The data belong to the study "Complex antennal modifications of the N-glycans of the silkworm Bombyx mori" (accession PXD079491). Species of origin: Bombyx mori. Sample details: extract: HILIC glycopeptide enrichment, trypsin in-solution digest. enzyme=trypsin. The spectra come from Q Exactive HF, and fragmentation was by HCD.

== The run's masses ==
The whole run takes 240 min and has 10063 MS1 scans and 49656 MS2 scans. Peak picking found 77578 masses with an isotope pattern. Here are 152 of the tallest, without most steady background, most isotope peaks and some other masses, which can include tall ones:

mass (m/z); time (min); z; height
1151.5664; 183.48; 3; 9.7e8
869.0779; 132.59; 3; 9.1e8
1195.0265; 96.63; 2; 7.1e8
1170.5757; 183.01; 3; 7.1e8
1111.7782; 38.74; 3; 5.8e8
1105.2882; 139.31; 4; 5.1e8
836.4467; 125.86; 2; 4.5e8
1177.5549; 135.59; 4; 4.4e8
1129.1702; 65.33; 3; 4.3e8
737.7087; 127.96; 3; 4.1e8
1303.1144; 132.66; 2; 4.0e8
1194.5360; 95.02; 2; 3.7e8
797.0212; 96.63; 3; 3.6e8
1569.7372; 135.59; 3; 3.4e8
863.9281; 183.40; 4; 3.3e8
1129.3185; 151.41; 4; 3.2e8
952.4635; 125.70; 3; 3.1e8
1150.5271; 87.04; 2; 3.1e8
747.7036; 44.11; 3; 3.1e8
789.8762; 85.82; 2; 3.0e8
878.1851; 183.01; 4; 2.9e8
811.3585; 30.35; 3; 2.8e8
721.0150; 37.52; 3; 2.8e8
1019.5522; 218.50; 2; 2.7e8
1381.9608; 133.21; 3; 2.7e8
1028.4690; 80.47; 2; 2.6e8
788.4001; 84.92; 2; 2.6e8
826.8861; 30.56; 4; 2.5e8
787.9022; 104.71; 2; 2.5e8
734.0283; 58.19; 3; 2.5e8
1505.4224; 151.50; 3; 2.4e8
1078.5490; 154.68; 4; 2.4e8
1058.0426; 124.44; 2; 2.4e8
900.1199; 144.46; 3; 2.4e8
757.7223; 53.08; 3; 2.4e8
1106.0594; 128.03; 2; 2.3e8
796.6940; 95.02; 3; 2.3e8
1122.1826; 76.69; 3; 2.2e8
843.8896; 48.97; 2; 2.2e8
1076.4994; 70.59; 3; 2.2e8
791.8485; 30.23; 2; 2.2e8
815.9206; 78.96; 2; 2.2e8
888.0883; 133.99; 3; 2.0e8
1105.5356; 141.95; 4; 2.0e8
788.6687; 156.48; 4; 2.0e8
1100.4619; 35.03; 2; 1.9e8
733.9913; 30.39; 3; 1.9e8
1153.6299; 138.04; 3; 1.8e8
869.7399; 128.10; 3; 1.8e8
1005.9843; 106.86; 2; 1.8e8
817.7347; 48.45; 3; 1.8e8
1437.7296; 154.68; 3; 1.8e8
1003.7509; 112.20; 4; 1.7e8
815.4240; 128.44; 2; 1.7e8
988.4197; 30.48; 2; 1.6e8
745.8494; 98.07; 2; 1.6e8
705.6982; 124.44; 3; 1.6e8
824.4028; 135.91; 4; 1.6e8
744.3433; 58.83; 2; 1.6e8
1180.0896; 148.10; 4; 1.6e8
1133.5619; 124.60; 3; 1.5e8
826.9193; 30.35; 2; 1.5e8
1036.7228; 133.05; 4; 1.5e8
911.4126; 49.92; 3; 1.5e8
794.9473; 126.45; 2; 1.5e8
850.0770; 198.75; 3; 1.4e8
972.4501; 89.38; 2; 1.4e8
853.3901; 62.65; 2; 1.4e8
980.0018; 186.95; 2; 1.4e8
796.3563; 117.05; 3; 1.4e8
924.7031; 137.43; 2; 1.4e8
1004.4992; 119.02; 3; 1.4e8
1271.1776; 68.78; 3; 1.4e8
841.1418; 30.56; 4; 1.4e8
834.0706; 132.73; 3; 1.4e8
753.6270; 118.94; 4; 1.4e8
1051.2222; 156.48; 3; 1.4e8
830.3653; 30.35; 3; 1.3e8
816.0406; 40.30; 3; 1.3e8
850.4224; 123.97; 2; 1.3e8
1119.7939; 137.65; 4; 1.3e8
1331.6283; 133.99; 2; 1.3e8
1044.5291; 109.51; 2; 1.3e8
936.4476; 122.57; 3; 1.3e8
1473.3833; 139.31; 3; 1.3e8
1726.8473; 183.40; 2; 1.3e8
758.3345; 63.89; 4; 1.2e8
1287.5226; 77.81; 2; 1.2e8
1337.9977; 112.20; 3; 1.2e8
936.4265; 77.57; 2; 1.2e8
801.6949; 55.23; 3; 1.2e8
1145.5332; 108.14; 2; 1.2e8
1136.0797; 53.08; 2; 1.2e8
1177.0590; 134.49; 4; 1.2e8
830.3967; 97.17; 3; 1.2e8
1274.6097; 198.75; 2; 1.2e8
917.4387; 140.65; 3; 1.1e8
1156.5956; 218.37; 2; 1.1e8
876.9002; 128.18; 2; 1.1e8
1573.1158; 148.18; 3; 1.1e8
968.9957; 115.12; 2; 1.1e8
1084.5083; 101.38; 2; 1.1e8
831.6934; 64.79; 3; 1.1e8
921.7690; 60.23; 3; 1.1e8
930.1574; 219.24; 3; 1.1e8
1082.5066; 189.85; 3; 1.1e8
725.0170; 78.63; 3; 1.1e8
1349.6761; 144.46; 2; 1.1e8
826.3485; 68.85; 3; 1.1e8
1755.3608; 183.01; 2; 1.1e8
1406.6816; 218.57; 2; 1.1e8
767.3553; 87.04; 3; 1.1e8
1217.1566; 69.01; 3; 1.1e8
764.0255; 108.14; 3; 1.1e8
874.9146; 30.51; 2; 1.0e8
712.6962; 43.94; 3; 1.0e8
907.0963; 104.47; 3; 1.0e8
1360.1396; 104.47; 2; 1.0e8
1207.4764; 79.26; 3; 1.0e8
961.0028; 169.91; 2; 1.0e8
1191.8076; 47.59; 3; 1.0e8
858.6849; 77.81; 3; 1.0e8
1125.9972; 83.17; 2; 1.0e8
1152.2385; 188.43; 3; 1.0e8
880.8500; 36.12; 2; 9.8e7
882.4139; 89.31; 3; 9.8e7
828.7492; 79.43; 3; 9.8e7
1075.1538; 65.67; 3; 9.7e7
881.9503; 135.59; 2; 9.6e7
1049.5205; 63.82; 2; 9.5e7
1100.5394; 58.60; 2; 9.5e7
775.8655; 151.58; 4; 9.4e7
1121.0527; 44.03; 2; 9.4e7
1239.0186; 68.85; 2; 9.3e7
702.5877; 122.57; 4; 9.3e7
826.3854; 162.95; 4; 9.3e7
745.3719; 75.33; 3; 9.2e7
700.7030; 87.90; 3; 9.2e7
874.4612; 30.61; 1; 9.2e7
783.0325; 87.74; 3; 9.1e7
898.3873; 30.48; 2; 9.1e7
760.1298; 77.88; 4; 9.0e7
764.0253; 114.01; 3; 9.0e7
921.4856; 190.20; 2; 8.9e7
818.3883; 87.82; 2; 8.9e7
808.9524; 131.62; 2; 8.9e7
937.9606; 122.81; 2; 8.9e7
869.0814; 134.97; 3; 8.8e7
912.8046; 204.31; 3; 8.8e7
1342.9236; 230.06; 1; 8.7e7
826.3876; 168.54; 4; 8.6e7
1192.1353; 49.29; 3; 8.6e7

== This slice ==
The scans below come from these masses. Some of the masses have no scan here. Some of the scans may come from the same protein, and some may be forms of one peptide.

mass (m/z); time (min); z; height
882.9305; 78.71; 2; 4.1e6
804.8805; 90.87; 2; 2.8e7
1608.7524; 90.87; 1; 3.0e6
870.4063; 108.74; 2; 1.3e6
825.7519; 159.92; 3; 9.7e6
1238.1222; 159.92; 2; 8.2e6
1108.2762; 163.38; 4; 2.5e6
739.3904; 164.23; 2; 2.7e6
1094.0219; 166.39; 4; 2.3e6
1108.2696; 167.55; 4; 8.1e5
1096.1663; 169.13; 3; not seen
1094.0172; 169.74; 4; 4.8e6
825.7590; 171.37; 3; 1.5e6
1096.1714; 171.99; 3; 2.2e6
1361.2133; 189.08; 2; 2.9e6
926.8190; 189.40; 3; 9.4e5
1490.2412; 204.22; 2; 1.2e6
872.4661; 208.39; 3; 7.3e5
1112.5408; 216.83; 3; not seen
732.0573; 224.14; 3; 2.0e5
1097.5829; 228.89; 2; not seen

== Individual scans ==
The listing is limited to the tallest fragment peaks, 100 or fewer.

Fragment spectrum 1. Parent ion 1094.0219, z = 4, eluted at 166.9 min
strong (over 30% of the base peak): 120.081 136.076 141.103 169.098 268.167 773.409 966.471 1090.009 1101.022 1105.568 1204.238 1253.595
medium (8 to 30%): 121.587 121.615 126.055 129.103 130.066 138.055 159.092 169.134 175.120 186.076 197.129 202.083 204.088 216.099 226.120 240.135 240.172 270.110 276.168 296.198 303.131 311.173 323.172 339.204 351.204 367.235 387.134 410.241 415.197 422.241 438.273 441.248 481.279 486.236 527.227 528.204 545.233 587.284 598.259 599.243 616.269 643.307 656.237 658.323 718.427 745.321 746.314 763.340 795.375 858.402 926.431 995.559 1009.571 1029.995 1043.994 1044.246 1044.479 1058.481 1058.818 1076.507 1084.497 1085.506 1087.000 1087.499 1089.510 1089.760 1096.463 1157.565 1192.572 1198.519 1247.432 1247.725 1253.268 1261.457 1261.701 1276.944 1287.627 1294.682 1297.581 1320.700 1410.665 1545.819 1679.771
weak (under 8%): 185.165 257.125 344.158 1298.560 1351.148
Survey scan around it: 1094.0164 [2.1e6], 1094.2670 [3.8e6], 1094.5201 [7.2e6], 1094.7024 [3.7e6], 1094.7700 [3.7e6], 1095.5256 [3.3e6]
Identified fragments: 175.120 y(1) +R; 276.168 y(2) +T; 1105.568 y(9); 1320.700 y(11) +SK; 1545.819 y(13) +PQ; 773.409 y(13)++; 966.471 y(16)++ +PC[+57.0215]E; 1101.022 y(19)++ +PGD; 1157.565 y(20)++ +L; 1204.238 y(30)+++; 1253.268 y(31)+++ +F; 1276.944 y(32)+++ +A; 202.083 b(2) +SN; 303.131 b(3) +T; 545.233 b(6) +GGQ; 616.269 b(7) +A; 763.340 b(8) +F; 1087.000 b(19)++; 527.227 b(6)-H2O; 528.204 b(6)-NH3; 598.259 b(7)-H2O; 599.243 b(7)-NH3; 746.314 b(8)-NH3; 1089.510 precursor-H2O++++; 1089.760 precursor-NH3++++; 216.099 int. NT; 226.120 int. PQ; 257.125 int. GQA; 268.167 int. LPG; 270.110 int. PGD; 344.158 int. TGGQ; 367.235 int. VLPG; 387.134 int. PC[+57.0215]E; 438.273 int. QVLP; 441.248 int. PQSK; 656.237 int. PGDPC[+57.0215]E; 120.081 imm F; 136.076 imm Y; 159.092 imm W; 1087.499 b(19)++ isotope; 1090.009 precursor-NH3++++ isotope; 1253.595 y(31)+++ isotope
Leading candidate: SNTGGQAFPQC[+57.0215]VFDHWQVLPGDPC[+57.0215]EPQSKPYNVVQETR
How sure: 0.90

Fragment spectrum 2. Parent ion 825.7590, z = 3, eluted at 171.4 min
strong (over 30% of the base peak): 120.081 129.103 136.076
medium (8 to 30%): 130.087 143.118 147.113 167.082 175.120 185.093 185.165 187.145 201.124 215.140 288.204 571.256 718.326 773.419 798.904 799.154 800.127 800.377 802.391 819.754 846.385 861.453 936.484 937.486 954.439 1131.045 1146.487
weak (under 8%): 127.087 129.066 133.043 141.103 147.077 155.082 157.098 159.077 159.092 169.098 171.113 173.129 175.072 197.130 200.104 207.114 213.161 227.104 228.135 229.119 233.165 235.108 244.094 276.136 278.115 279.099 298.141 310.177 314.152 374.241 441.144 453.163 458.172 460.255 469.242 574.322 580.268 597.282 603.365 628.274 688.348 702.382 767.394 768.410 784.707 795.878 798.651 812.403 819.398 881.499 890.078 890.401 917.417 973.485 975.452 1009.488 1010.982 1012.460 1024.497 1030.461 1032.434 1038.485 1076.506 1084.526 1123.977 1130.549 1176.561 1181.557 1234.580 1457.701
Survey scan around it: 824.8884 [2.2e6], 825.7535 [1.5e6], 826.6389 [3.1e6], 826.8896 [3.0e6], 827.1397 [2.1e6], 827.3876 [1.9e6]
Identified fragments: 175.120 y(1) +R; 460.255 y(4) +GEV; 688.348 y(6) +PM; 802.391 y(8) +GG; 917.417 y(9) +D; 1032.434 y(10) +D; 1146.487 y(11) +N; 1181.557 y(22)++; 213.161 b(2) +IV; 881.499 b(8); 185.165 a(2); 819.754 precursor-H2O+++; 136.076 imm Y
Leading candidate: IVENVNVIIATYNDDGGPMGEVR
How sure: 0.99

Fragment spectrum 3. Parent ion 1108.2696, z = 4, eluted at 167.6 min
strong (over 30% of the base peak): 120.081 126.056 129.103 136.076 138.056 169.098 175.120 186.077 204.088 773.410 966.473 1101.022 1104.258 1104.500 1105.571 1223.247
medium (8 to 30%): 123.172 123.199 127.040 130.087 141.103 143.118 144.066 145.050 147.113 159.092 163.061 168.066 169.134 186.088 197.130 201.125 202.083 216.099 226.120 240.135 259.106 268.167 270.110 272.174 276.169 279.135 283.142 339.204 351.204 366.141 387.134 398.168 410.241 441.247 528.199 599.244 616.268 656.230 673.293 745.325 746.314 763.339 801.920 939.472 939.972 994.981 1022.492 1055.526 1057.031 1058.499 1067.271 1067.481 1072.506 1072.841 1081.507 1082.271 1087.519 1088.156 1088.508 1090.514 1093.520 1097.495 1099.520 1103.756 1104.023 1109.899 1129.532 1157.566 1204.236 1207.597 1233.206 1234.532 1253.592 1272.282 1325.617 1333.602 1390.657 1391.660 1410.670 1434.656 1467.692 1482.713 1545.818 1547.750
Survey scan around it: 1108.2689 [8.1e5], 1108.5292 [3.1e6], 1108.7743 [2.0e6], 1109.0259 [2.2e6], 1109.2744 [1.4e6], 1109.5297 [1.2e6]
Identified fragments: 175.120 y(1) +R; 276.169 y(2) +T; 1105.571 y(9); 1545.818 y(13); 773.410 y(13)++; 966.473 y(16)++ +PC[+57.0215]E; 1101.022 y(19)++ +PGD; 1157.566 y(20)++ +L; 1223.247 y(30)+++; 1272.282 y(31)+++ +F; 202.083 b(2) +SN; 616.268 b(7); 763.339 b(8) +F; 599.244 b(7)-NH3; 745.325 b(8)-H2O; 746.314 b(8)-NH3; 1104.023 precursor-NH3++++; 216.099 int. TGG; 268.167 int. LPG; 270.110 int. PGD; 387.134 int. PC[+57.0215]E; 441.247 int. PQSK; 120.081 imm F; 136.076 imm Y; 159.092 imm W
Leading candidate: SNTGGQAFPQC[+57.0215]VFDH[+57.0215]WQVLPGDPC[+57.0215]EPQSKPYNVVQETR
How sure: 0.30
Lower-ranked matches: SNTGGQAFPQC[+57.0215]VFD[+57.0215]HWQVLPGDPC[+57.0215]EPQSKPYNVVQETR [0.05]; something unlisted [0.65]
The fragments leave the site open.

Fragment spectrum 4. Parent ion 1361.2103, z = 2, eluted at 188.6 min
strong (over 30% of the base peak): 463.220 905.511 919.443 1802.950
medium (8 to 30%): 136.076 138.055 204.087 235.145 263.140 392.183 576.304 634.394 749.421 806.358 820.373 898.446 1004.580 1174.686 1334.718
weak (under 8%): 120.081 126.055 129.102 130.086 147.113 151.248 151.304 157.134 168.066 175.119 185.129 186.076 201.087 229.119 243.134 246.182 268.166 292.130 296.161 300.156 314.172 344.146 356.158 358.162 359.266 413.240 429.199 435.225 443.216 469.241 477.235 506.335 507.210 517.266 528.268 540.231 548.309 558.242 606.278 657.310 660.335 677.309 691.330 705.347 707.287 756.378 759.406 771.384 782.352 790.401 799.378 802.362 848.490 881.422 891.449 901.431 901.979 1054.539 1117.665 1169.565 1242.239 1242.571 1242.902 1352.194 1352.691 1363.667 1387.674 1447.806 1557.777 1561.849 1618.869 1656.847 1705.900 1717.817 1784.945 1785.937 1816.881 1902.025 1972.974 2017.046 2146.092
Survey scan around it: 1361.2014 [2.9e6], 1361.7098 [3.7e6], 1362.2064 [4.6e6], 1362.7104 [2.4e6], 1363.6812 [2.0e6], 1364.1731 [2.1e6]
Identified fragments: 147.113 y(1) +K; 246.182 y(2) +V; 359.266 y(3) +L; 506.335 y(4) +F; 634.394 y(5) +Q; 749.421 y(6) +D; 848.490 y(7) +V; 905.511 y(8) +G; 1004.580 y(9) +V; 1117.665 y(10) +L; 1174.686 y(11) +G; 1334.718 y(12) +C[+57.0215]; 1447.806 y(13) +I; 1561.849 y(14) +N; 1618.869 y(15) +G; 1705.900 y(16) +S; 1802.950 y(17) +P; 901.979 y(17)++; 1902.025 y(18) +V; 2017.046 y(19) +D; 2146.092 y(20) +E; 263.140 b(2) +YV; 392.183 b(3) +E; 463.220 b(4) +A; 576.304 b(5) +I; 705.347 b(6) +E; 820.373 b(7) +D; 919.443 b(8) +V; 1387.674 b(13); 1717.817 b(16) +C[+57.0215]GL; 1816.881 b(17) +V; 1972.974 b(19) +GV; 129.102 y(1)-H2O; 130.086 y(1)-NH3; 1784.945 y(17)-H2O; 1785.937 y(17)-NH3; 802.362 b(7)-H2O; 901.431 b(8)-H2O; 235.145 a(2); 435.225 a(4); 548.309 a(5); 891.449 a(8); 1352.194 precursor-H2O++; 1352.691 precursor-NH3++; 157.134 int. AI-CO; 185.129 int. AI; 201.087 int. EA; 229.119 int. VE; 243.134 int. IE; 296.161 int. EAI-H2O; 300.156 int. VEA; 314.172 int. EAI; 344.146 int. EDV; 356.158 int. PSGN; 358.162 int. IED; 413.240 int. VEAI; 429.199 int. AIED; 443.216 int. EAIE; 469.241 int. PSGNI; 120.081 imm F; 136.076 imm Y
Leading candidate: YVEAIEDVPSGNIC[+57.0215]GLVGVDQFLVK
How sure: 0.99

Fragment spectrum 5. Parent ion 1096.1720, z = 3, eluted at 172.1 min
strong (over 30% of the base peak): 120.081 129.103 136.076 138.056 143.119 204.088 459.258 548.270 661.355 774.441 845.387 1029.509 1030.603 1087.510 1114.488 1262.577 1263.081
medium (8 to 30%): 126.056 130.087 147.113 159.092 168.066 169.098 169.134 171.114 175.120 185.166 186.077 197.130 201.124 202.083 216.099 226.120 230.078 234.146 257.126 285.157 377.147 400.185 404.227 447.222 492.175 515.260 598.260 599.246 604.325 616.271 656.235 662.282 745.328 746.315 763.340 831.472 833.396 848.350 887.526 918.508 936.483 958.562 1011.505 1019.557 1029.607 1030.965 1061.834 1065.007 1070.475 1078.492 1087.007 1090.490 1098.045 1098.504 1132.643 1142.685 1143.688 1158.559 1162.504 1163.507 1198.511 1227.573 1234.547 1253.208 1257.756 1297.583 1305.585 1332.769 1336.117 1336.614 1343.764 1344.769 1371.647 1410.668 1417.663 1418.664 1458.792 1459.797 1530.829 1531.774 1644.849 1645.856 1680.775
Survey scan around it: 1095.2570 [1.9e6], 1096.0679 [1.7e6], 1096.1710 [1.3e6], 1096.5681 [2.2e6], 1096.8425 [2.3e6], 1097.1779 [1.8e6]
Against scan 1, this peptide measures about 1086.56 Da lighter. The peaks in common include scan 1's b(2), b(7), b(8) and b(19)++. Moved by the same mass: that scan's y(13) to 459.258 (y(4) here).
Identified fragments: 147.113 y(1) +K; 234.146 y(2) +S; 459.258 y(4) +PQ; 845.387 y(7) +PC[+57.0215]E; 1114.488 y(10) +PGD; 1227.573 y(11) +L; 1262.577 y(21)++; 1336.117 y(22)++ +F; 202.083 b(2) +SN; 616.271 b(7); 763.340 b(8) +F; 1087.007 b(19)++; 129.103 y(1)-H2O; 130.087 y(1)-NH3; 598.260 b(7)-H2O; 599.246 b(7)-NH3; 745.328 b(8)-H2O; 746.315 b(8)-NH3; 1078.492 b(19)-NH3++; 1090.490 precursor-NH3+++; 216.099 int. TGG; 257.126 int. GQA; 656.235 int. PGDPC[+57.0215]E; 120.081 imm F; 159.092 imm W; 1087.510 b(19)++ isotope; 1263.081 y(21)++ isotope; 1336.614 y(22)++ isotope
Leading candidate: SNTGGQAFPQC[+57.0215]VFDHWQVLPGDPC[+57.0215]EPQSK
How sure: 0.90

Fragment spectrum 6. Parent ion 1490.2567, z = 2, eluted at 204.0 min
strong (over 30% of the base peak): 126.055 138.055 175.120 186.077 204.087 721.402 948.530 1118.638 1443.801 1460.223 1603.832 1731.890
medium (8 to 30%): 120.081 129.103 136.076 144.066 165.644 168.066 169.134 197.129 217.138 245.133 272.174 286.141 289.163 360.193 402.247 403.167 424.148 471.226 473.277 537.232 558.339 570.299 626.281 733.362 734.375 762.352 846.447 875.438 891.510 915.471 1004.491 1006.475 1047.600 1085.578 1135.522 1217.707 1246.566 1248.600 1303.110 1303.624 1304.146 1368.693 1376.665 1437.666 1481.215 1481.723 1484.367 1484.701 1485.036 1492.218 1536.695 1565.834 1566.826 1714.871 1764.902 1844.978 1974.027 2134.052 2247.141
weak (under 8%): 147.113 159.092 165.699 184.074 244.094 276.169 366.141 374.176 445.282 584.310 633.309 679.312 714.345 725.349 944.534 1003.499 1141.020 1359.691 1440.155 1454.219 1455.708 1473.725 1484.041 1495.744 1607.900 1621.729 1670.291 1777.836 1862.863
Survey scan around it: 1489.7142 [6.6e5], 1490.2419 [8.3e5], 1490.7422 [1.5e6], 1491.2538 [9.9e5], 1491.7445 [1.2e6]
Identified fragments: 175.120 y(1) +R; 289.163 y(2) +N; 402.247 y(3) +L; 558.339 y(5) +GV; 721.402 y(6) +Y; 891.510 y(8) +GI; 948.530 y(9) +G; 1047.600 y(10) +V; 1118.638 y(11) +A; 1217.707 y(12) +V; 1443.801 y(14) +PE; 1603.832 y(15) +C[+57.0215]; 1731.890 y(16) +Q; 1844.978 y(17) +I; 1974.027 y(18) +E; 2134.052 y(19) +C[+57.0215]; 2247.141 y(20) +L; 245.133 b(2) +LM; 374.176 b(3) +E; 471.226 b(4) +P; 570.299 b(5) +V; 733.362 b(6) +Y; 846.447 b(7) +L; 1006.475 b(8) +C[+57.0215]; 1135.522 b(9) +E; 1248.600 b(10) +I; 1376.665 b(11) +Q; 1536.695 b(12) +C[+57.0215]; 1714.871 y(16)-NH3; 217.138 a(2); 1481.723 precursor-NH3++; 169.134 int. PV-CO; 197.129 int. PV; 360.193 int. PVY; 403.167 int. LC[+57.0215]E; 473.277 int. PVYL; 633.309 int. PVYLC[+57.0215]; 762.352 int. PVYLC[+57.0215]E; 136.076 imm Y
Leading candidate: LMEPVYLC[+57.0215]EIQC[+57.0215]PEVAVGGIYGVLNR
How sure: 0.99

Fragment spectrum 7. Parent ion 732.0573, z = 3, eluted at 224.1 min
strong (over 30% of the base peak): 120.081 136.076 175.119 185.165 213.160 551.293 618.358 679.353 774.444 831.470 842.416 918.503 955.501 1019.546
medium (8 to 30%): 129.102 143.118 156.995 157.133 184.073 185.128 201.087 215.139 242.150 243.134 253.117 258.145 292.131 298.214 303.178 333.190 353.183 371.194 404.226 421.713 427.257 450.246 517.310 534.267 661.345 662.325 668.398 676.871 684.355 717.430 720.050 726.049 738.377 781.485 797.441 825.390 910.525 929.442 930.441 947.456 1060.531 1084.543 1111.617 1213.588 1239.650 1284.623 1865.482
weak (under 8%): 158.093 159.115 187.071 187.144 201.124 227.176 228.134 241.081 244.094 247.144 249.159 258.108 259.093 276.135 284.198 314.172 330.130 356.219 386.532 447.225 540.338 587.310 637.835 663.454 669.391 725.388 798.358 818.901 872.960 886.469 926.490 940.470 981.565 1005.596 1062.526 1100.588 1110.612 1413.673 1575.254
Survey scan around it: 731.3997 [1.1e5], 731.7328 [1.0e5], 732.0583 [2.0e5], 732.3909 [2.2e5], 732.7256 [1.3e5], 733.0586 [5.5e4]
Identified fragments: 175.119 y(1) +R; 303.178 y(2) +Q; 450.246 y(3) +F; 551.293 y(4) +T; 679.353 y(5) +Q; 842.416 y(6) +Y; 421.713 y(6)++; 955.501 y(7) +L; 1084.543 y(8) +E; 1213.588 y(9) +E; 1284.623 y(10) +A; 1413.673 y(11) +E; 185.128 b(2) +AL; 298.214 b(3) +L; 427.257 b(4) +E; 540.338 b(5) +L; 668.398 b(6) +Q; 781.485 b(7) +L; 910.525 b(8) +E; 981.565 b(9) +A; 1110.612 b(10) +E; 1239.650 b(11) +E; 158.093 y(1)-NH3; 534.267 y(4)-NH3; 661.345 y(5)-H2O; 662.325 y(5)-NH3; 825.390 y(6)-NH3; 818.901 y(13)-H2O++; 157.133 a(2); 726.049 precursor-H2O+++; 201.087 int. EA; 215.139 int. LE-CO; 227.176 int. LL; 241.081 int. EE-H2O; 242.150 int. LQ; 243.134 int. LE; 259.093 int. EE; 276.135 int. FQ; 292.131 int. YQ; 314.172 int. LEA; 330.130 int. EAE; 353.183 int. ELQ-H2O; 356.219 int. LLE; 371.194 int. ELQ; 120.081 imm F; 136.076 imm Y; 1111.617 b(10) isotope
Leading candidate: ALLELQLEAEELYQTFQR
How sure: 0.99

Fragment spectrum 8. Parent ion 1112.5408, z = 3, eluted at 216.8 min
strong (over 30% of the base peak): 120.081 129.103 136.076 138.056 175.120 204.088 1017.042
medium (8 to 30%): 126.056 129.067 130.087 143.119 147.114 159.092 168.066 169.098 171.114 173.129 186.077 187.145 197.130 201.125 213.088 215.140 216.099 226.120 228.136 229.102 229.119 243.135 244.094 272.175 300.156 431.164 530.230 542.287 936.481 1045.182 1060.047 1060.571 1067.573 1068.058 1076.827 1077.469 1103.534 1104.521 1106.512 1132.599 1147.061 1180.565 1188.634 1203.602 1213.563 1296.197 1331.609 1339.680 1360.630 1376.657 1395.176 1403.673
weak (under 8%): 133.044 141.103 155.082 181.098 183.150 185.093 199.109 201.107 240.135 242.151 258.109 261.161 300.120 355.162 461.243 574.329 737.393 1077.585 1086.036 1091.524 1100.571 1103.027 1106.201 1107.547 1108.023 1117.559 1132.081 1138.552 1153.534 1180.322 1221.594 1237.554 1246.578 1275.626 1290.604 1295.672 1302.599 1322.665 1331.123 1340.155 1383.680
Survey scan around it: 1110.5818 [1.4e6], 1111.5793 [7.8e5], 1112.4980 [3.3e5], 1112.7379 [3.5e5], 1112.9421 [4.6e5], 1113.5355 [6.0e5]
Identified fragments: 147.114 y(1) +K; 1339.680 y(12); 1017.042 y(19)++; 1403.673 y(25)++; 1045.182 y(28)+++ +PMV; 300.120 b(3) +SDP; 431.164 b(4) +M; 530.230 b(5) +V; 129.103 y(1)-H2O; 130.087 y(1)-NH3; 1322.665 y(12)-NH3; 936.481 y(17)-NH3++; 1331.123 y(24)-NH3++; 1395.176 y(25)-NH3++; 1106.512 precursor-H2O+++; 133.044 imm C(cam)
Leading candidate: SDPMVQC[+57.0215]INEESGEHIVAGAGELHLEIC[+57.0215]LK
How sure: 0.60
Lower-ranked matches: something unlisted [0.40]

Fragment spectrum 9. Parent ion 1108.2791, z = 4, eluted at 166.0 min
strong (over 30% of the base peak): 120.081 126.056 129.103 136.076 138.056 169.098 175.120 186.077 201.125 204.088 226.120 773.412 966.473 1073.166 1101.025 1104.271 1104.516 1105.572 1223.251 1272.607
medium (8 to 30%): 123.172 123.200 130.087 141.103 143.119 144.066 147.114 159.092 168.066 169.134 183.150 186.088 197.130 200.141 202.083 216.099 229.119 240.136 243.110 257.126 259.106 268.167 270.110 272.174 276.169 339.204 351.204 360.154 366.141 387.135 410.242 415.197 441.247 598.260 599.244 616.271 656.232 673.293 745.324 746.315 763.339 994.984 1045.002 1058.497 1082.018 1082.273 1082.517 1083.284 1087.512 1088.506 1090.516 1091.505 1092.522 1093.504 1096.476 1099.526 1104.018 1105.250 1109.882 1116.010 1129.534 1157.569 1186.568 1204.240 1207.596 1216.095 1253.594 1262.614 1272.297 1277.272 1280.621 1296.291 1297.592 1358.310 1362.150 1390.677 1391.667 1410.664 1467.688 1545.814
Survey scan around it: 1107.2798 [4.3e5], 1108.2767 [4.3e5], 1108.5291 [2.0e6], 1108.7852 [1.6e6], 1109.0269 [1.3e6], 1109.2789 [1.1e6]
Identified fragments: 175.120 y(1) +R; 276.169 y(2) +T; 1105.572 y(9); 1545.814 y(13); 773.412 y(13)++; 966.473 y(16)++ +PC[+57.0215]E; 1101.025 y(19)++ +PGD; 1157.569 y(20)++ +L; 1223.251 y(30)+++; 202.083 b(2) +SN; 360.154 b(4) +TG; 616.271 b(7) +GQA; 763.339 b(8) +F; 1092.522 y(19)-NH3++; 1262.614 y(22)-NH3++; 598.260 b(7)-H2O; 599.244 b(7)-NH3; 745.324 b(8)-H2O; 746.315 b(8)-NH3; 1104.018 precursor-NH3++++; 216.099 int. TGG; 243.110 int. GGQ; 257.126 int. GQA; 268.167 int. LPG; 270.110 int. PGD; 387.135 int. PC[+57.0215]E; 441.247 int. PQSK; 120.081 imm F; 136.076 imm Y; 159.092 imm W; 1104.271 precursor-NH3++++ isotope; 1104.516 precursor-NH3++++ 2nd isotope
Leading candidate: SNTGGQAFPQC[+57.0215]VFDH[+57.0215]WQVLPGDPC[+57.0215]EPQSKPYNVVQETR
How sure: 0.30
Lower-ranked matches: SNTGGQAFPQC[+57.0215]VFD[+57.0215]HWQVLPGDPC[+57.0215]EPQSKPYNVVQETR [0.05]; something unlisted [0.65]
The fragments leave the site open.

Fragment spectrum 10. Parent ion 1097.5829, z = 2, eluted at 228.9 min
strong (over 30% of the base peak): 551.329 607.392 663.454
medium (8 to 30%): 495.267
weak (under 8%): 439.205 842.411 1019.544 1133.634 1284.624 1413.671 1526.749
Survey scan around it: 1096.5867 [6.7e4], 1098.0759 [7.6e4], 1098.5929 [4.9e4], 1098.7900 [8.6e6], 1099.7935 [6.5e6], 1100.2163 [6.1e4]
The same neutral mass as scan 7, in a different charge state, but 5 min later. Shared peaks include that scan's y(6), y(10) and y(11).
Identified fragments: 842.411 y(6); 1284.624 y(10); 1413.671 y(11) +E; 1526.749 y(12) +L
Leading candidate: ALLELQLEAEELYQTFQR
How sure: 0.60
Lower-ranked matches: something unlisted [0.40]

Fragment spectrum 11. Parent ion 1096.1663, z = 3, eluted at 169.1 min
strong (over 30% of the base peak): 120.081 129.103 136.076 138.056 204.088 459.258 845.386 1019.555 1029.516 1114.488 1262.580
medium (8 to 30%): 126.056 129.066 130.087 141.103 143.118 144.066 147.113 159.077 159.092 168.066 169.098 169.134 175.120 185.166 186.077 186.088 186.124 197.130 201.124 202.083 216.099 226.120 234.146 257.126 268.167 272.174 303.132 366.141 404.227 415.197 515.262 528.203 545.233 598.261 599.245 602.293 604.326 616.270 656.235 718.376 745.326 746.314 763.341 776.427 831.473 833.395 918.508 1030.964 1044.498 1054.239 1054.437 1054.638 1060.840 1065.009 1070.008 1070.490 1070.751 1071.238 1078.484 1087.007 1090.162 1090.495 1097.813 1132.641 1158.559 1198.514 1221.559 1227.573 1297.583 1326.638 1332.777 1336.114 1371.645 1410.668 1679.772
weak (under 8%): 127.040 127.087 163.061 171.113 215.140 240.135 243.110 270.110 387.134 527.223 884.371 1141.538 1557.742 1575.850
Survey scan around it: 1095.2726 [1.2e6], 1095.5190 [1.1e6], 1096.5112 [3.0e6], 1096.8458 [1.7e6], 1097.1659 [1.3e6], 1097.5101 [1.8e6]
Same precursor as scan 5, but 3 min earlier. The peaks in common include that scan's y(1), y(2), y(4), y(7), y(10), y(11), y(21)++ and y(22)++.
Identified fragments: 147.113 y(1) +K; 234.146 y(2) +S; 459.258 y(4) +PQ; 845.386 y(7) +PC[+57.0215]E; 1114.488 y(10) +PGD; 1227.573 y(11) +L; 1326.638 y(12) +V; 1070.008 y(18)++; 1262.580 y(21)++ +PQC[+57.0215]; 1336.114 y(22)++ +F; 202.083 b(2) +SN; 303.132 b(3) +T; 545.233 b(6) +GGQ; 616.270 b(7) +A; 763.341 b(8) +F; 1087.007 b(19)++; 1221.559 b(22)++ +PGD; 129.103 y(1)-H2O; 130.087 y(1)-NH3; 527.223 b(6)-H2O; 528.203 b(6)-NH3; 598.261 b(7)-H2O; 599.245 b(7)-NH3; 745.326 b(8)-H2O; 746.314 b(8)-NH3; 1078.484 b(19)-NH3++; 1090.162 precursor-H2O+++; 1090.495 precursor-NH3+++; 216.099 int. TGG; 243.110 int. GGQ; 257.126 int. GQA; 268.167 int. LPG; 270.110 int. PGD; 387.134 int. PC[+57.0215]E; 656.235 int. PGDPC[+57.0215]E; 120.081 imm F; 159.092 imm W
Leading candidate: SNTGGQAFPQC[+57.0215]VFDHWQVLPGDPC[+57.0215]EPQSK
How sure: 0.90

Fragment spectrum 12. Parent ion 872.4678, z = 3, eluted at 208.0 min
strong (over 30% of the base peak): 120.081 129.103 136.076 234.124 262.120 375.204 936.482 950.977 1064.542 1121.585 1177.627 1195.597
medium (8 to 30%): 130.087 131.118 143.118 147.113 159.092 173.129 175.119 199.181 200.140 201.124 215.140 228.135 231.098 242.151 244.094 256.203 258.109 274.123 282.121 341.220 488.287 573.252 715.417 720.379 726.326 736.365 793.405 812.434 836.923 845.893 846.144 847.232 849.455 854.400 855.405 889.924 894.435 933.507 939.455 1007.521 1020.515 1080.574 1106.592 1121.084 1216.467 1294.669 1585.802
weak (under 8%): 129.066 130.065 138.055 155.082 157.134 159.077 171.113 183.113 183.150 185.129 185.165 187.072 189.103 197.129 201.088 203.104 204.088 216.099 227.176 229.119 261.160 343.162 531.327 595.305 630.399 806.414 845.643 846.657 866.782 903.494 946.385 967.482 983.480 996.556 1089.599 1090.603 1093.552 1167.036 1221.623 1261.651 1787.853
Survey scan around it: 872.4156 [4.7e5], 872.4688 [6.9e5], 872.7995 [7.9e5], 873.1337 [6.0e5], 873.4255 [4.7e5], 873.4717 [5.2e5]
Identified fragments: 175.119 y(1) +R; 531.327 y(5); 630.399 y(6) +V; 933.507 y(9) +SSE; 1080.574 y(10) +F; 1195.597 y(11) +D; 1294.669 y(12) +V; 1585.802 y(15) +PGH; 793.405 y(15)++; 836.923 y(16)++ +S; 1787.853 y(17) +D; 894.435 y(17)++; 950.977 y(18)++ +I; 1007.521 y(19)++ +L; 1064.542 y(20)++ +N; 1121.084 y(21)++ +I; 1177.627 y(22)++ +L; 262.120 b(2) +[+57.0215]-GF; 375.204 b(3) +L; 488.287 b(4) +I; 715.417 b(6) +NL; 1093.552 b(20)++; 736.365 y(14)-NH3++; 234.124 a(2); 866.782 precursor-NH3+++; 155.082 int. PG; 157.134 int. AL-CO; 173.129 int. VT-CO; 183.113 int. VT-H2O; 185.129 int. AL; 199.181 int. LI-CO; 200.140 int. IN-CO; 201.124 int. VT; 227.176 int. LI; 228.135 int. IN; 229.119 int. ID; 261.160 int. FL; 341.220 int. LIN; 120.081 imm F; 1121.585 y(21)++ isotope
Leading candidate: [+57.0215]-GFLINLIDSPGHVDFSSEVTAALR
How sure: 0.70
Lower-ranked matches: something unlisted [0.30]

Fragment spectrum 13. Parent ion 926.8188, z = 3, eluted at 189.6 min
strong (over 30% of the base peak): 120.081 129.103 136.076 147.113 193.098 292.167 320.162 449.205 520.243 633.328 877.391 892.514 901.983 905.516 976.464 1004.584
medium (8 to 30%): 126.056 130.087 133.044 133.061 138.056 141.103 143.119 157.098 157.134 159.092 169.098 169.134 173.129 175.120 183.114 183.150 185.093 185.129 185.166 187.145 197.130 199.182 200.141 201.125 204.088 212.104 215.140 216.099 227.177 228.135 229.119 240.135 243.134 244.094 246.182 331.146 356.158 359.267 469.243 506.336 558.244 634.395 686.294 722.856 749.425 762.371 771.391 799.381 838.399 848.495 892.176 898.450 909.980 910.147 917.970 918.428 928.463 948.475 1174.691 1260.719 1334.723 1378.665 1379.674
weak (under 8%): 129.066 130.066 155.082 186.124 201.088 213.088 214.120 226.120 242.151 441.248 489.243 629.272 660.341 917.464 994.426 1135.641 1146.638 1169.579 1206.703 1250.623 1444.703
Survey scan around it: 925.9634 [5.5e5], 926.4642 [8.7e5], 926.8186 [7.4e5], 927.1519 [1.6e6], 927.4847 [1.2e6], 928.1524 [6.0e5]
Relative to scan 4, this peptide measures about 57.03 Da heavier. Recurring here: that scan's y(5), y(6), y(7), y(8), y(9), y(11), y(12) and y(17)++. Shifted by that mass: that scan's b(2) to 320.162, b(3) to 449.205, b(4) to 520.243, b(5) to 633.328, b(6) to 762.371.
Identified fragments: 147.113 y(1) +K; 246.182 y(2) +V; 359.267 y(3) +L; 506.336 y(4) +F; 634.395 y(5) +Q; 749.425 y(6) +D; 848.495 y(7) +V; 905.516 y(8) +G; 1004.584 y(9) +V; 1174.691 y(11) +GL; 1334.723 y(12) +C[+57.0215]; 901.983 y(17)++; 320.162 b(2) +[+57.0215]-YV; 449.205 b(3) +E; 520.243 b(4) +A; 633.328 b(5) +I; 762.371 b(6) +E; 877.391 b(7) +D; 976.464 b(8) +V; 1444.703 b(13); 129.103 y(1)-H2O; 130.087 y(1)-NH3; 193.098 a(1); 292.167 a(2); 948.475 a(8); 157.098 int. VG; 157.134 int. AI-CO; 169.134 int. VP-CO; 185.093 int. PS; 185.129 int. AI; 197.130 int. VP; 200.141 int. NI-CO; 201.088 int. EA; 201.125 int. VE-CO; 215.140 int. IE-CO; 216.099 int. DQ-CO; 228.135 int. NI; 229.119 int. VE; 243.134 int. IE; 244.094 int. DQ; 331.146 int. IC[+57.0215]G; 356.158 int. PSGN; 469.243 int. PSGNI; 629.272 int. PSGNIC[+57.0215]; 120.081 imm F; 133.044 imm C(cam); 136.076 imm Y
Leading candidate: [+57.0215]-YVEAIEDVPSGNIC[+57.0215]GLVGVDQFLVK
How sure: 0.75
Lower-ranked matches: something unlisted [0.25]

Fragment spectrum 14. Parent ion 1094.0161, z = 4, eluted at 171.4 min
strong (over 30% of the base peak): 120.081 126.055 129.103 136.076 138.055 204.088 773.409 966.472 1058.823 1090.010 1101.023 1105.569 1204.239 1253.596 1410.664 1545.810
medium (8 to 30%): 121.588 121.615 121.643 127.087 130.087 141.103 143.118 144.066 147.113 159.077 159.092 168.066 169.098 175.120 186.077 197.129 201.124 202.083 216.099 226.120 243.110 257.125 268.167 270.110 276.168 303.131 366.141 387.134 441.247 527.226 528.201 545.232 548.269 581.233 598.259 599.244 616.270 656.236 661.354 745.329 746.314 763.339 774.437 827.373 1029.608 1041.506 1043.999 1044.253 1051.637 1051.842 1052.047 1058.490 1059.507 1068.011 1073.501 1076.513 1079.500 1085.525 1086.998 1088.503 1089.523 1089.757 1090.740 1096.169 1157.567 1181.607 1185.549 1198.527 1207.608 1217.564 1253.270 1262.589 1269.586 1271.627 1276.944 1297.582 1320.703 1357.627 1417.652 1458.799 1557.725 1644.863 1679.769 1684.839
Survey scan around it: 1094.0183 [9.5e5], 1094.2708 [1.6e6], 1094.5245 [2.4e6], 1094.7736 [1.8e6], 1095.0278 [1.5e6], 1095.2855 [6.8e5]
The same precursor as scan 1, but 4 min later. Shared peaks include scan 1's y(13), y(13)++, y(16)++, y(19)++, y(20)++, y(30)+++, y(31)+++ and y(32)+++.
Identified fragments: 175.120 y(1) +R; 276.168 y(2) +T; 1105.569 y(9); 1320.703 y(11) +SK; 1545.810 y(13) +PQ; 773.409 y(13)++; 966.472 y(16)++ +PC[+57.0215]E; 1101.023 y(19)++ +PGD; 1157.567 y(20)++ +L; 1204.239 y(30)+++; 1253.270 y(31)+++ +F; 1276.944 y(32)+++ +A; 202.083 b(2) +SN; 303.131 b(3) +T; 545.232 b(6) +GGQ; 616.270 b(7) +A; 763.339 b(8) +F; 1086.998 b(19)++; 527.226 b(6)-H2O; 528.201 b(6)-NH3; 598.259 b(7)-H2O; 599.244 b(7)-NH3; 745.329 b(8)-H2O; 746.314 b(8)-NH3; 1089.523 precursor-H2O++++; 1089.757 precursor-NH3++++; 159.077 int. TG; 216.099 int. NT; 226.120 int. PQ; 243.110 int. GGQ; 257.125 int. GQA; 268.167 int. LPG; 270.110 int. PGD; 387.134 int. PC[+57.0215]E; 441.247 int. PQSK; 656.236 int. PGDPC[+57.0215]E; 120.081 imm F; 136.076 imm Y; 159.092 imm W; 1090.010 precursor-NH3++++ isotope; 1253.596 y(31)+++ isotope
Leading candidate: SNTGGQAFPQC[+57.0215]VFDHWQVLPGDPC[+57.0215]EPQSKPYNVVQETR
How sure: 0.90

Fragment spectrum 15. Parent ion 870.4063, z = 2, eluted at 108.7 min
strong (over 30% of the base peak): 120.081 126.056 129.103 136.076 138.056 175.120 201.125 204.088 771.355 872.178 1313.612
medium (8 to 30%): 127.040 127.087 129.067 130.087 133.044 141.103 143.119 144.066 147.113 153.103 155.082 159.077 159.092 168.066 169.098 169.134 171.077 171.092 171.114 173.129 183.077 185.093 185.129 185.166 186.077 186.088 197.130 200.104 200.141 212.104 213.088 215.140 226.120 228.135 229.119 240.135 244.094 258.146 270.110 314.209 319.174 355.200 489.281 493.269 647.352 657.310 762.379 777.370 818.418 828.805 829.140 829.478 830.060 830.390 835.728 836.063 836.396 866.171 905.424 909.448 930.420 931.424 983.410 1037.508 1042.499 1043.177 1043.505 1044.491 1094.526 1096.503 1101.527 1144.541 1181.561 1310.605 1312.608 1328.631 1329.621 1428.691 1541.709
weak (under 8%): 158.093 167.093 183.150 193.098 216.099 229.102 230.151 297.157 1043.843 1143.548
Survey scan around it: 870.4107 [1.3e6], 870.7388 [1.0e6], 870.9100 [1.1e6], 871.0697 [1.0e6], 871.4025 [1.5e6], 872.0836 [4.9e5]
Identified fragments: 175.120 y(1) +R; 930.420 y(8); 1043.505 y(9) +L; 1312.608 y(12) +PDG; 200.104 b(2) +AQ; 297.157 b(3) +P; 158.093 y(1)-NH3; 183.077 b(2)-NH3; 931.424 y(8) isotope
Leading candidate: AQPMPDGLPEDIDEGR
How sure: 0.90

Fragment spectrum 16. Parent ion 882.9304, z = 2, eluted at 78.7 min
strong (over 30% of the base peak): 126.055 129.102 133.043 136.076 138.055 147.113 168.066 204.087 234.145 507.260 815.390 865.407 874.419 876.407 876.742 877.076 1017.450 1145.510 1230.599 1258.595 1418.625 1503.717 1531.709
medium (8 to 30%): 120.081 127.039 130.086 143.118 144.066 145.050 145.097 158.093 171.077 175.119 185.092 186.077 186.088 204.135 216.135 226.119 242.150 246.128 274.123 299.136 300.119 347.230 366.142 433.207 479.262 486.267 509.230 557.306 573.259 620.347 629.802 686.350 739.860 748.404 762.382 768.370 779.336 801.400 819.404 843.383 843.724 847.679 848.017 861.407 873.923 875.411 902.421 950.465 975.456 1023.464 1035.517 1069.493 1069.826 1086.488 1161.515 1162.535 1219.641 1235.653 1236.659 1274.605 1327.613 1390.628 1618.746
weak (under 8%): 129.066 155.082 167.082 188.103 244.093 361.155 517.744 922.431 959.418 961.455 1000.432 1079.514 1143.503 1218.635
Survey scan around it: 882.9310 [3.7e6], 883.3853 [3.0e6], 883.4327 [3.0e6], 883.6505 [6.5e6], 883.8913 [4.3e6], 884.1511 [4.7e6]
Identified fragments: 147.113 y(1) +K; 234.145 y(2) +S; 347.230 y(3) +L; 507.260 y(4) +C[+57.0215]; 620.347 y(5) +L; 748.404 y(6) +Q; 950.465 y(8) +SD; 1079.514 y(9) +E; 486.267 b(4); 557.306 b(5) +A; 686.350 b(6) +E; 815.390 b(7) +E; 902.421 b(8) +S; 1017.450 b(9) +D; 509.230 b(9)++; 1145.510 b(10) +Q; 573.259 b(10)++; 1258.595 b(11) +L; 629.802 b(11)++; 1418.625 b(12) +C[+57.0215]; 1531.709 b(13) +L; 1618.746 b(14) +S; 129.102 y(1)-H2O; 130.086 y(1)-NH3; 216.135 y(2)-H2O; 1000.432 b(9)-NH3; 1230.599 a(11); 1390.628 a(12); 1503.717 a(13); 873.923 precursor-H2O++; 874.419 precursor-NH3++; 361.155 int. C[+57.0215]LS; 133.043 imm C(cam)
Leading candidate: RETVAEESDQLC[+57.0215]LSK
How sure: 0.99

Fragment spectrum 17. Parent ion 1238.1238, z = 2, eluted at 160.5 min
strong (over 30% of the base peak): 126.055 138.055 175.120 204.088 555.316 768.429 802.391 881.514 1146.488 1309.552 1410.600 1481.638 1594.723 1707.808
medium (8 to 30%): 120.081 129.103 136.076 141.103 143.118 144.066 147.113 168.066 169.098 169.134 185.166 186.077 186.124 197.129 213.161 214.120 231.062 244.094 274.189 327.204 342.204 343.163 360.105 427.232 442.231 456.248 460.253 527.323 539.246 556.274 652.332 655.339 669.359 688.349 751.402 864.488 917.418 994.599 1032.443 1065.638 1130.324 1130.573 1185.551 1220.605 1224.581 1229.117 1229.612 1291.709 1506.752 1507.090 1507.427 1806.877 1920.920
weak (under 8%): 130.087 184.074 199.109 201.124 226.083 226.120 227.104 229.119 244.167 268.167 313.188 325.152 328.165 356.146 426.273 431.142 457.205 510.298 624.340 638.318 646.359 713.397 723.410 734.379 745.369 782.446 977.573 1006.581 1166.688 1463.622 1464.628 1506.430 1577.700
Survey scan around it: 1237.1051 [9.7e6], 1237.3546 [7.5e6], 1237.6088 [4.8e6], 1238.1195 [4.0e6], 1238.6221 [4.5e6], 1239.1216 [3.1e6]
Same neutral mass as scan 2, at another charge, but 11 min earlier. The peaks in common include scan 2's b(8), y(1), y(4), y(6), y(8), y(9), y(10) and y(11).
Identified fragments: 175.120 y(1) +R; 274.189 y(2) +V; 460.253 y(4) +GE; 688.349 y(6) +PM; 745.369 y(7) +G; 802.391 y(8) +G; 917.418 y(9) +D; 1032.443 y(10) +D; 1146.488 y(11) +N; 1309.552 y(12) +Y; 1410.600 y(13) +T; 1481.638 y(14) +A; 1594.723 y(15) +I; 1707.808 y(16) +I; 1806.877 y(17) +V; 1920.920 y(18) +N; 213.161 b(2) +IV; 342.204 b(3) +E; 456.248 b(4) +N; 555.316 b(5) +V; 669.359 b(6) +N; 768.429 b(7) +V; 881.514 b(8) +I; 994.599 b(9) +I; 1065.638 b(10) +A; 1166.688 b(11) +T; 1463.622 y(14)-H2O; 1577.700 y(15)-NH3; 652.332 b(6)-NH3; 751.402 b(7)-NH3; 864.488 b(8)-NH3; 977.573 b(9)-NH3; 185.166 a(2); 527.323 a(5); 1229.117 precursor-H2O++; 1229.612 precursor-NH3++; 186.124 int. NV-CO; 201.124 int. VE-CO; 214.120 int. NV; 226.083 int. EN-H2O; 229.119 int. VE; 231.062 int. DD; 244.094 int. EN; 313.188 int. VNV; 325.152 int. VEN-H2O; 327.204 int. NVI; 328.165 int. NVN; 343.163 int. VEN; 426.273 int. VNVI; 427.232 int. NVNV; 442.231 int. VENV; 457.205 int. ENVN; 136.076 imm Y; 1464.628 y(14)-H2O isotope
Leading candidate: IVENVNVIIATYNDDGGPMGEVR
How sure: 0.99

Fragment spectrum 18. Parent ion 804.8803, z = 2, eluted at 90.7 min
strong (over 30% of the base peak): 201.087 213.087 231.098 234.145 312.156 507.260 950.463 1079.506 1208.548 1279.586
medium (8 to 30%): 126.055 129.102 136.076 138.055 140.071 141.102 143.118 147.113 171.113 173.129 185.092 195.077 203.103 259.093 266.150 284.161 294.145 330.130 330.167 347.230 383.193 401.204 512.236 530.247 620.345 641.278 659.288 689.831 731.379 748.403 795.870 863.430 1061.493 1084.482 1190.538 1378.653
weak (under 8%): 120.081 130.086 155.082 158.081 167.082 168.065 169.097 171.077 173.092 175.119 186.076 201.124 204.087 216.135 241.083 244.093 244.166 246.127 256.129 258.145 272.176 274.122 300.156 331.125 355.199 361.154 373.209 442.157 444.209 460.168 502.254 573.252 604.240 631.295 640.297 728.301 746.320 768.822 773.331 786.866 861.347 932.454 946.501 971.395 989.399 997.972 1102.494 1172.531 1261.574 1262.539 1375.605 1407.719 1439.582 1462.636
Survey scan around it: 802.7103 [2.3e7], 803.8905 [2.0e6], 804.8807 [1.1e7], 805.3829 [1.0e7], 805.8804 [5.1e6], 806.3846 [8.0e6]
Relative to scan 16, the neutral mass is about 156.10 Da lighter. Recurring here: that scan's y(1), y(2), y(3), y(4), y(5), y(6), y(8) and y(9). Moved by the same mass: scan 16's b(4) to 330.167 (b(3) here), b(5) to 401.204 (b(4) here), b(6) to 530.247 (b(5) here), b(7) to 659.288 (b(6) here), b(8) to 746.320 (b(7) here).
Identified fragments: 147.113 y(1) +K; 234.145 y(2) +S; 347.230 y(3) +L; 507.260 y(4) +C[+57.0215]; 620.345 y(5) +L; 748.403 y(6) +Q; 863.430 y(7) +D; 950.463 y(8) +S; 1079.506 y(9) +E; 1208.548 y(10) +E; 1279.586 y(11) +A; 640.297 y(11)++; 1378.653 y(12) +V; 689.831 y(12)++; 231.098 b(2) +ET; 330.167 b(3) +V; 401.204 b(4) +A; 530.247 b(5) +E; 659.288 b(6) +E; 746.320 b(7) +S; 861.347 b(8) +D; 989.399 b(9) +Q; 1102.494 b(10) +L; 1375.605 b(12) +C[+57.0215]L; 1462.636 b(13) +S; 129.102 y(1)-H2O; 130.086 y(1)-NH3; 216.135 y(2)-H2O; 731.379 y(6)-NH3; 932.454 y(8)-H2O; 1061.493 y(9)-H2O; 1190.538 y(10)-H2O; 1261.574 y(11)-H2O; 631.295 y(11)-H2O++; 213.087 b(2)-H2O; 312.156 b(3)-H2O; 383.193 b(4)-H2O; 512.236 b(5)-H2O; 641.278 b(6)-H2O; 971.395 b(9)-H2O; 1084.482 b(10)-H2O; 203.103 a(2); 373.209 a(4); 502.254 a(5); 795.870 precursor-H2O++; 143.118 int. VA-CO; 171.113 int. VA; 173.092 int. AE-CO; 173.129 int. TV-CO; 201.087 int. AE; 201.124 int. TV; 241.083 int. EE-H2O; 244.093 int. DQ; 246.127 int. LC[+57.0215]-CO; 259.093 int. EE; 274.122 int. LC[+57.0215]; 300.156 int. VAE; 330.130 int. AEE; 331.125 int. SDQ; 361.154 int. C[+57.0215]LS; 444.209 int. SDQL; 460.168 int. ESDQ
Leading candidate: ETVAEESDQLC[+57.0215]LSK
How sure: 0.99

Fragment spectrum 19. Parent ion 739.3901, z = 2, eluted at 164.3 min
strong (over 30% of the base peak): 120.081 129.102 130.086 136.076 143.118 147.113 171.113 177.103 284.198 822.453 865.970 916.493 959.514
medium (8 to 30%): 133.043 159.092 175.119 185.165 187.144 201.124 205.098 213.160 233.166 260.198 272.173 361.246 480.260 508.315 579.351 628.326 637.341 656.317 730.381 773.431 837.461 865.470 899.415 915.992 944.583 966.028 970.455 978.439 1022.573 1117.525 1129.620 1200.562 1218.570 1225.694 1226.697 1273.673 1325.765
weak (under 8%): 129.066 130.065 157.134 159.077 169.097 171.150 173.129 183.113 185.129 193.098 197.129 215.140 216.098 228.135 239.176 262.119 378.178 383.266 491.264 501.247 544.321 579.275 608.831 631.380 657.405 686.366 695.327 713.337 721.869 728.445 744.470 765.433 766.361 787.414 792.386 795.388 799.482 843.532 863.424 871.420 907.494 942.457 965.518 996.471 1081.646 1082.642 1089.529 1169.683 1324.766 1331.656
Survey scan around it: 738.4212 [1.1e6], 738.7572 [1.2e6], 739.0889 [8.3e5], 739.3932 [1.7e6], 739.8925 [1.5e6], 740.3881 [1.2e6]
Identified fragments: 147.113 y(1) +K; 260.198 y(2) +L; 361.246 y(3) +T; 508.315 y(4) +F; 579.351 y(5) +A; 765.433 y(6) +W; 822.453 y(7) +G; 959.514 y(8) +H; 480.260 y(8)++; 1129.620 y(10) +GL; 608.831 y(11)++ +S; 1273.673 y(12) +G; 637.341 y(12)++; 205.098 b(2) +GF; 262.119 b(3) +G; 656.317 b(7); 713.337 b(8) +G; 899.415 b(9) +W; 970.455 b(10) +A; 1117.525 b(11) +F; 1218.570 b(12) +T; 1331.656 b(13) +L; 129.102 y(1)-H2O; 130.086 y(1)-NH3; 501.247 b(6)-H2O; 695.327 b(8)-H2O; 1200.562 b(12)-H2O; 177.103 a(2); 628.326 a(7); 871.420 a(9); 942.457 a(10); 1089.529 a(11); 730.381 precursor-H2O++; 120.081 imm F; 159.092 imm W
Leading candidate: GFGSGLHGWAFTLK
How sure: 0.99

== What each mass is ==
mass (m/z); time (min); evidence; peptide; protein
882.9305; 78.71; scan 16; RETVAEESDQLC[+57.0215]LSK; tef2
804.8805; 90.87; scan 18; ETVAEESDQLC[+57.0215]LSK; tef2
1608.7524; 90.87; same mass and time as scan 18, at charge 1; ETVAEESDQLC[+57.0215]LSK; tef2
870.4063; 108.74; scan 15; AQPMPDGLPEDIDEGR; tef2
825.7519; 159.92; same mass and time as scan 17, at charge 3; IVENVNVIIATYNDDGGPMGEVR; tef2
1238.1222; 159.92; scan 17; IVENVNVIIATYNDDGGPMGEVR; tef2
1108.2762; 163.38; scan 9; SNTGGQAFPQC[+57.0215]VFDH[+57.0215]WQVLPGDPC[+57.0215]EPQSKPYNVVQETR (only a guess); tef2, if the peptide is right
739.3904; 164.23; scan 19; GFGSGLHGWAFTLK; tef2
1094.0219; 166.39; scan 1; SNTGGQAFPQC[+57.0215]VFDHWQVLPGDPC[+57.0215]EPQSKPYNVVQETR; tef2
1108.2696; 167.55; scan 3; SNTGGQAFPQC[+57.0215]VFDH[+57.0215]WQVLPGDPC[+57.0215]EPQSKPYNVVQETR (only a guess); tef2, if the peptide is right
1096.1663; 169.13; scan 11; SNTGGQAFPQC[+57.0215]VFDHWQVLPGDPC[+57.0215]EPQSK; tef2
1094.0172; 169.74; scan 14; SNTGGQAFPQC[+57.0215]VFDHWQVLPGDPC[+57.0215]EPQSKPYNVVQETR; tef2
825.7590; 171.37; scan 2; IVENVNVIIATYNDDGGPMGEVR; tef2
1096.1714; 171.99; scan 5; SNTGGQAFPQC[+57.0215]VFDHWQVLPGDPC[+57.0215]EPQSK; tef2
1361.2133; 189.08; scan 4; YVEAIEDVPSGNIC[+57.0215]GLVGVDQFLVK; tef2
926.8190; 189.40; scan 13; [+57.0215]-YVEAIEDVPSGNIC[+57.0215]GLVGVDQFLVK (uncertain); tef2, if the peptide is right
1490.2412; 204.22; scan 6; LMEPVYLC[+57.0215]EIQC[+57.0215]PEVAVGGIYGVLNR; tef2
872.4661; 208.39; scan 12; [+57.0215]-GFLINLIDSPGHVDFSSEVTAALR (uncertain); tef2, if the peptide is right
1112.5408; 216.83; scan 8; SDPMVQC[+57.0215]INEESGEHIVAGAGELHLEIC[+57.0215]LK (uncertain); tef2, if the peptide is right
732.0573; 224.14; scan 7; ALLELQLEAEELYQTFQR; tef2
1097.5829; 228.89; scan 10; ALLELQLEAEELYQTFQR (uncertain); tef2, if the peptide is right

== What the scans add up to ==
- Scans 1, 2, 4, 5, 6, 7, 11, 14, 15, 16, 17, 18 and 19: 10 peptides of Translation elongation factor 2 (tef2, Q1HPK6). These scans cover residues 167-207, 216-229, 443-467, 566-580, 592-607, 726-751 and 788-825 of its 844 residues. Scans 3, 8, 9, 10, 12 and 13 may belong here too.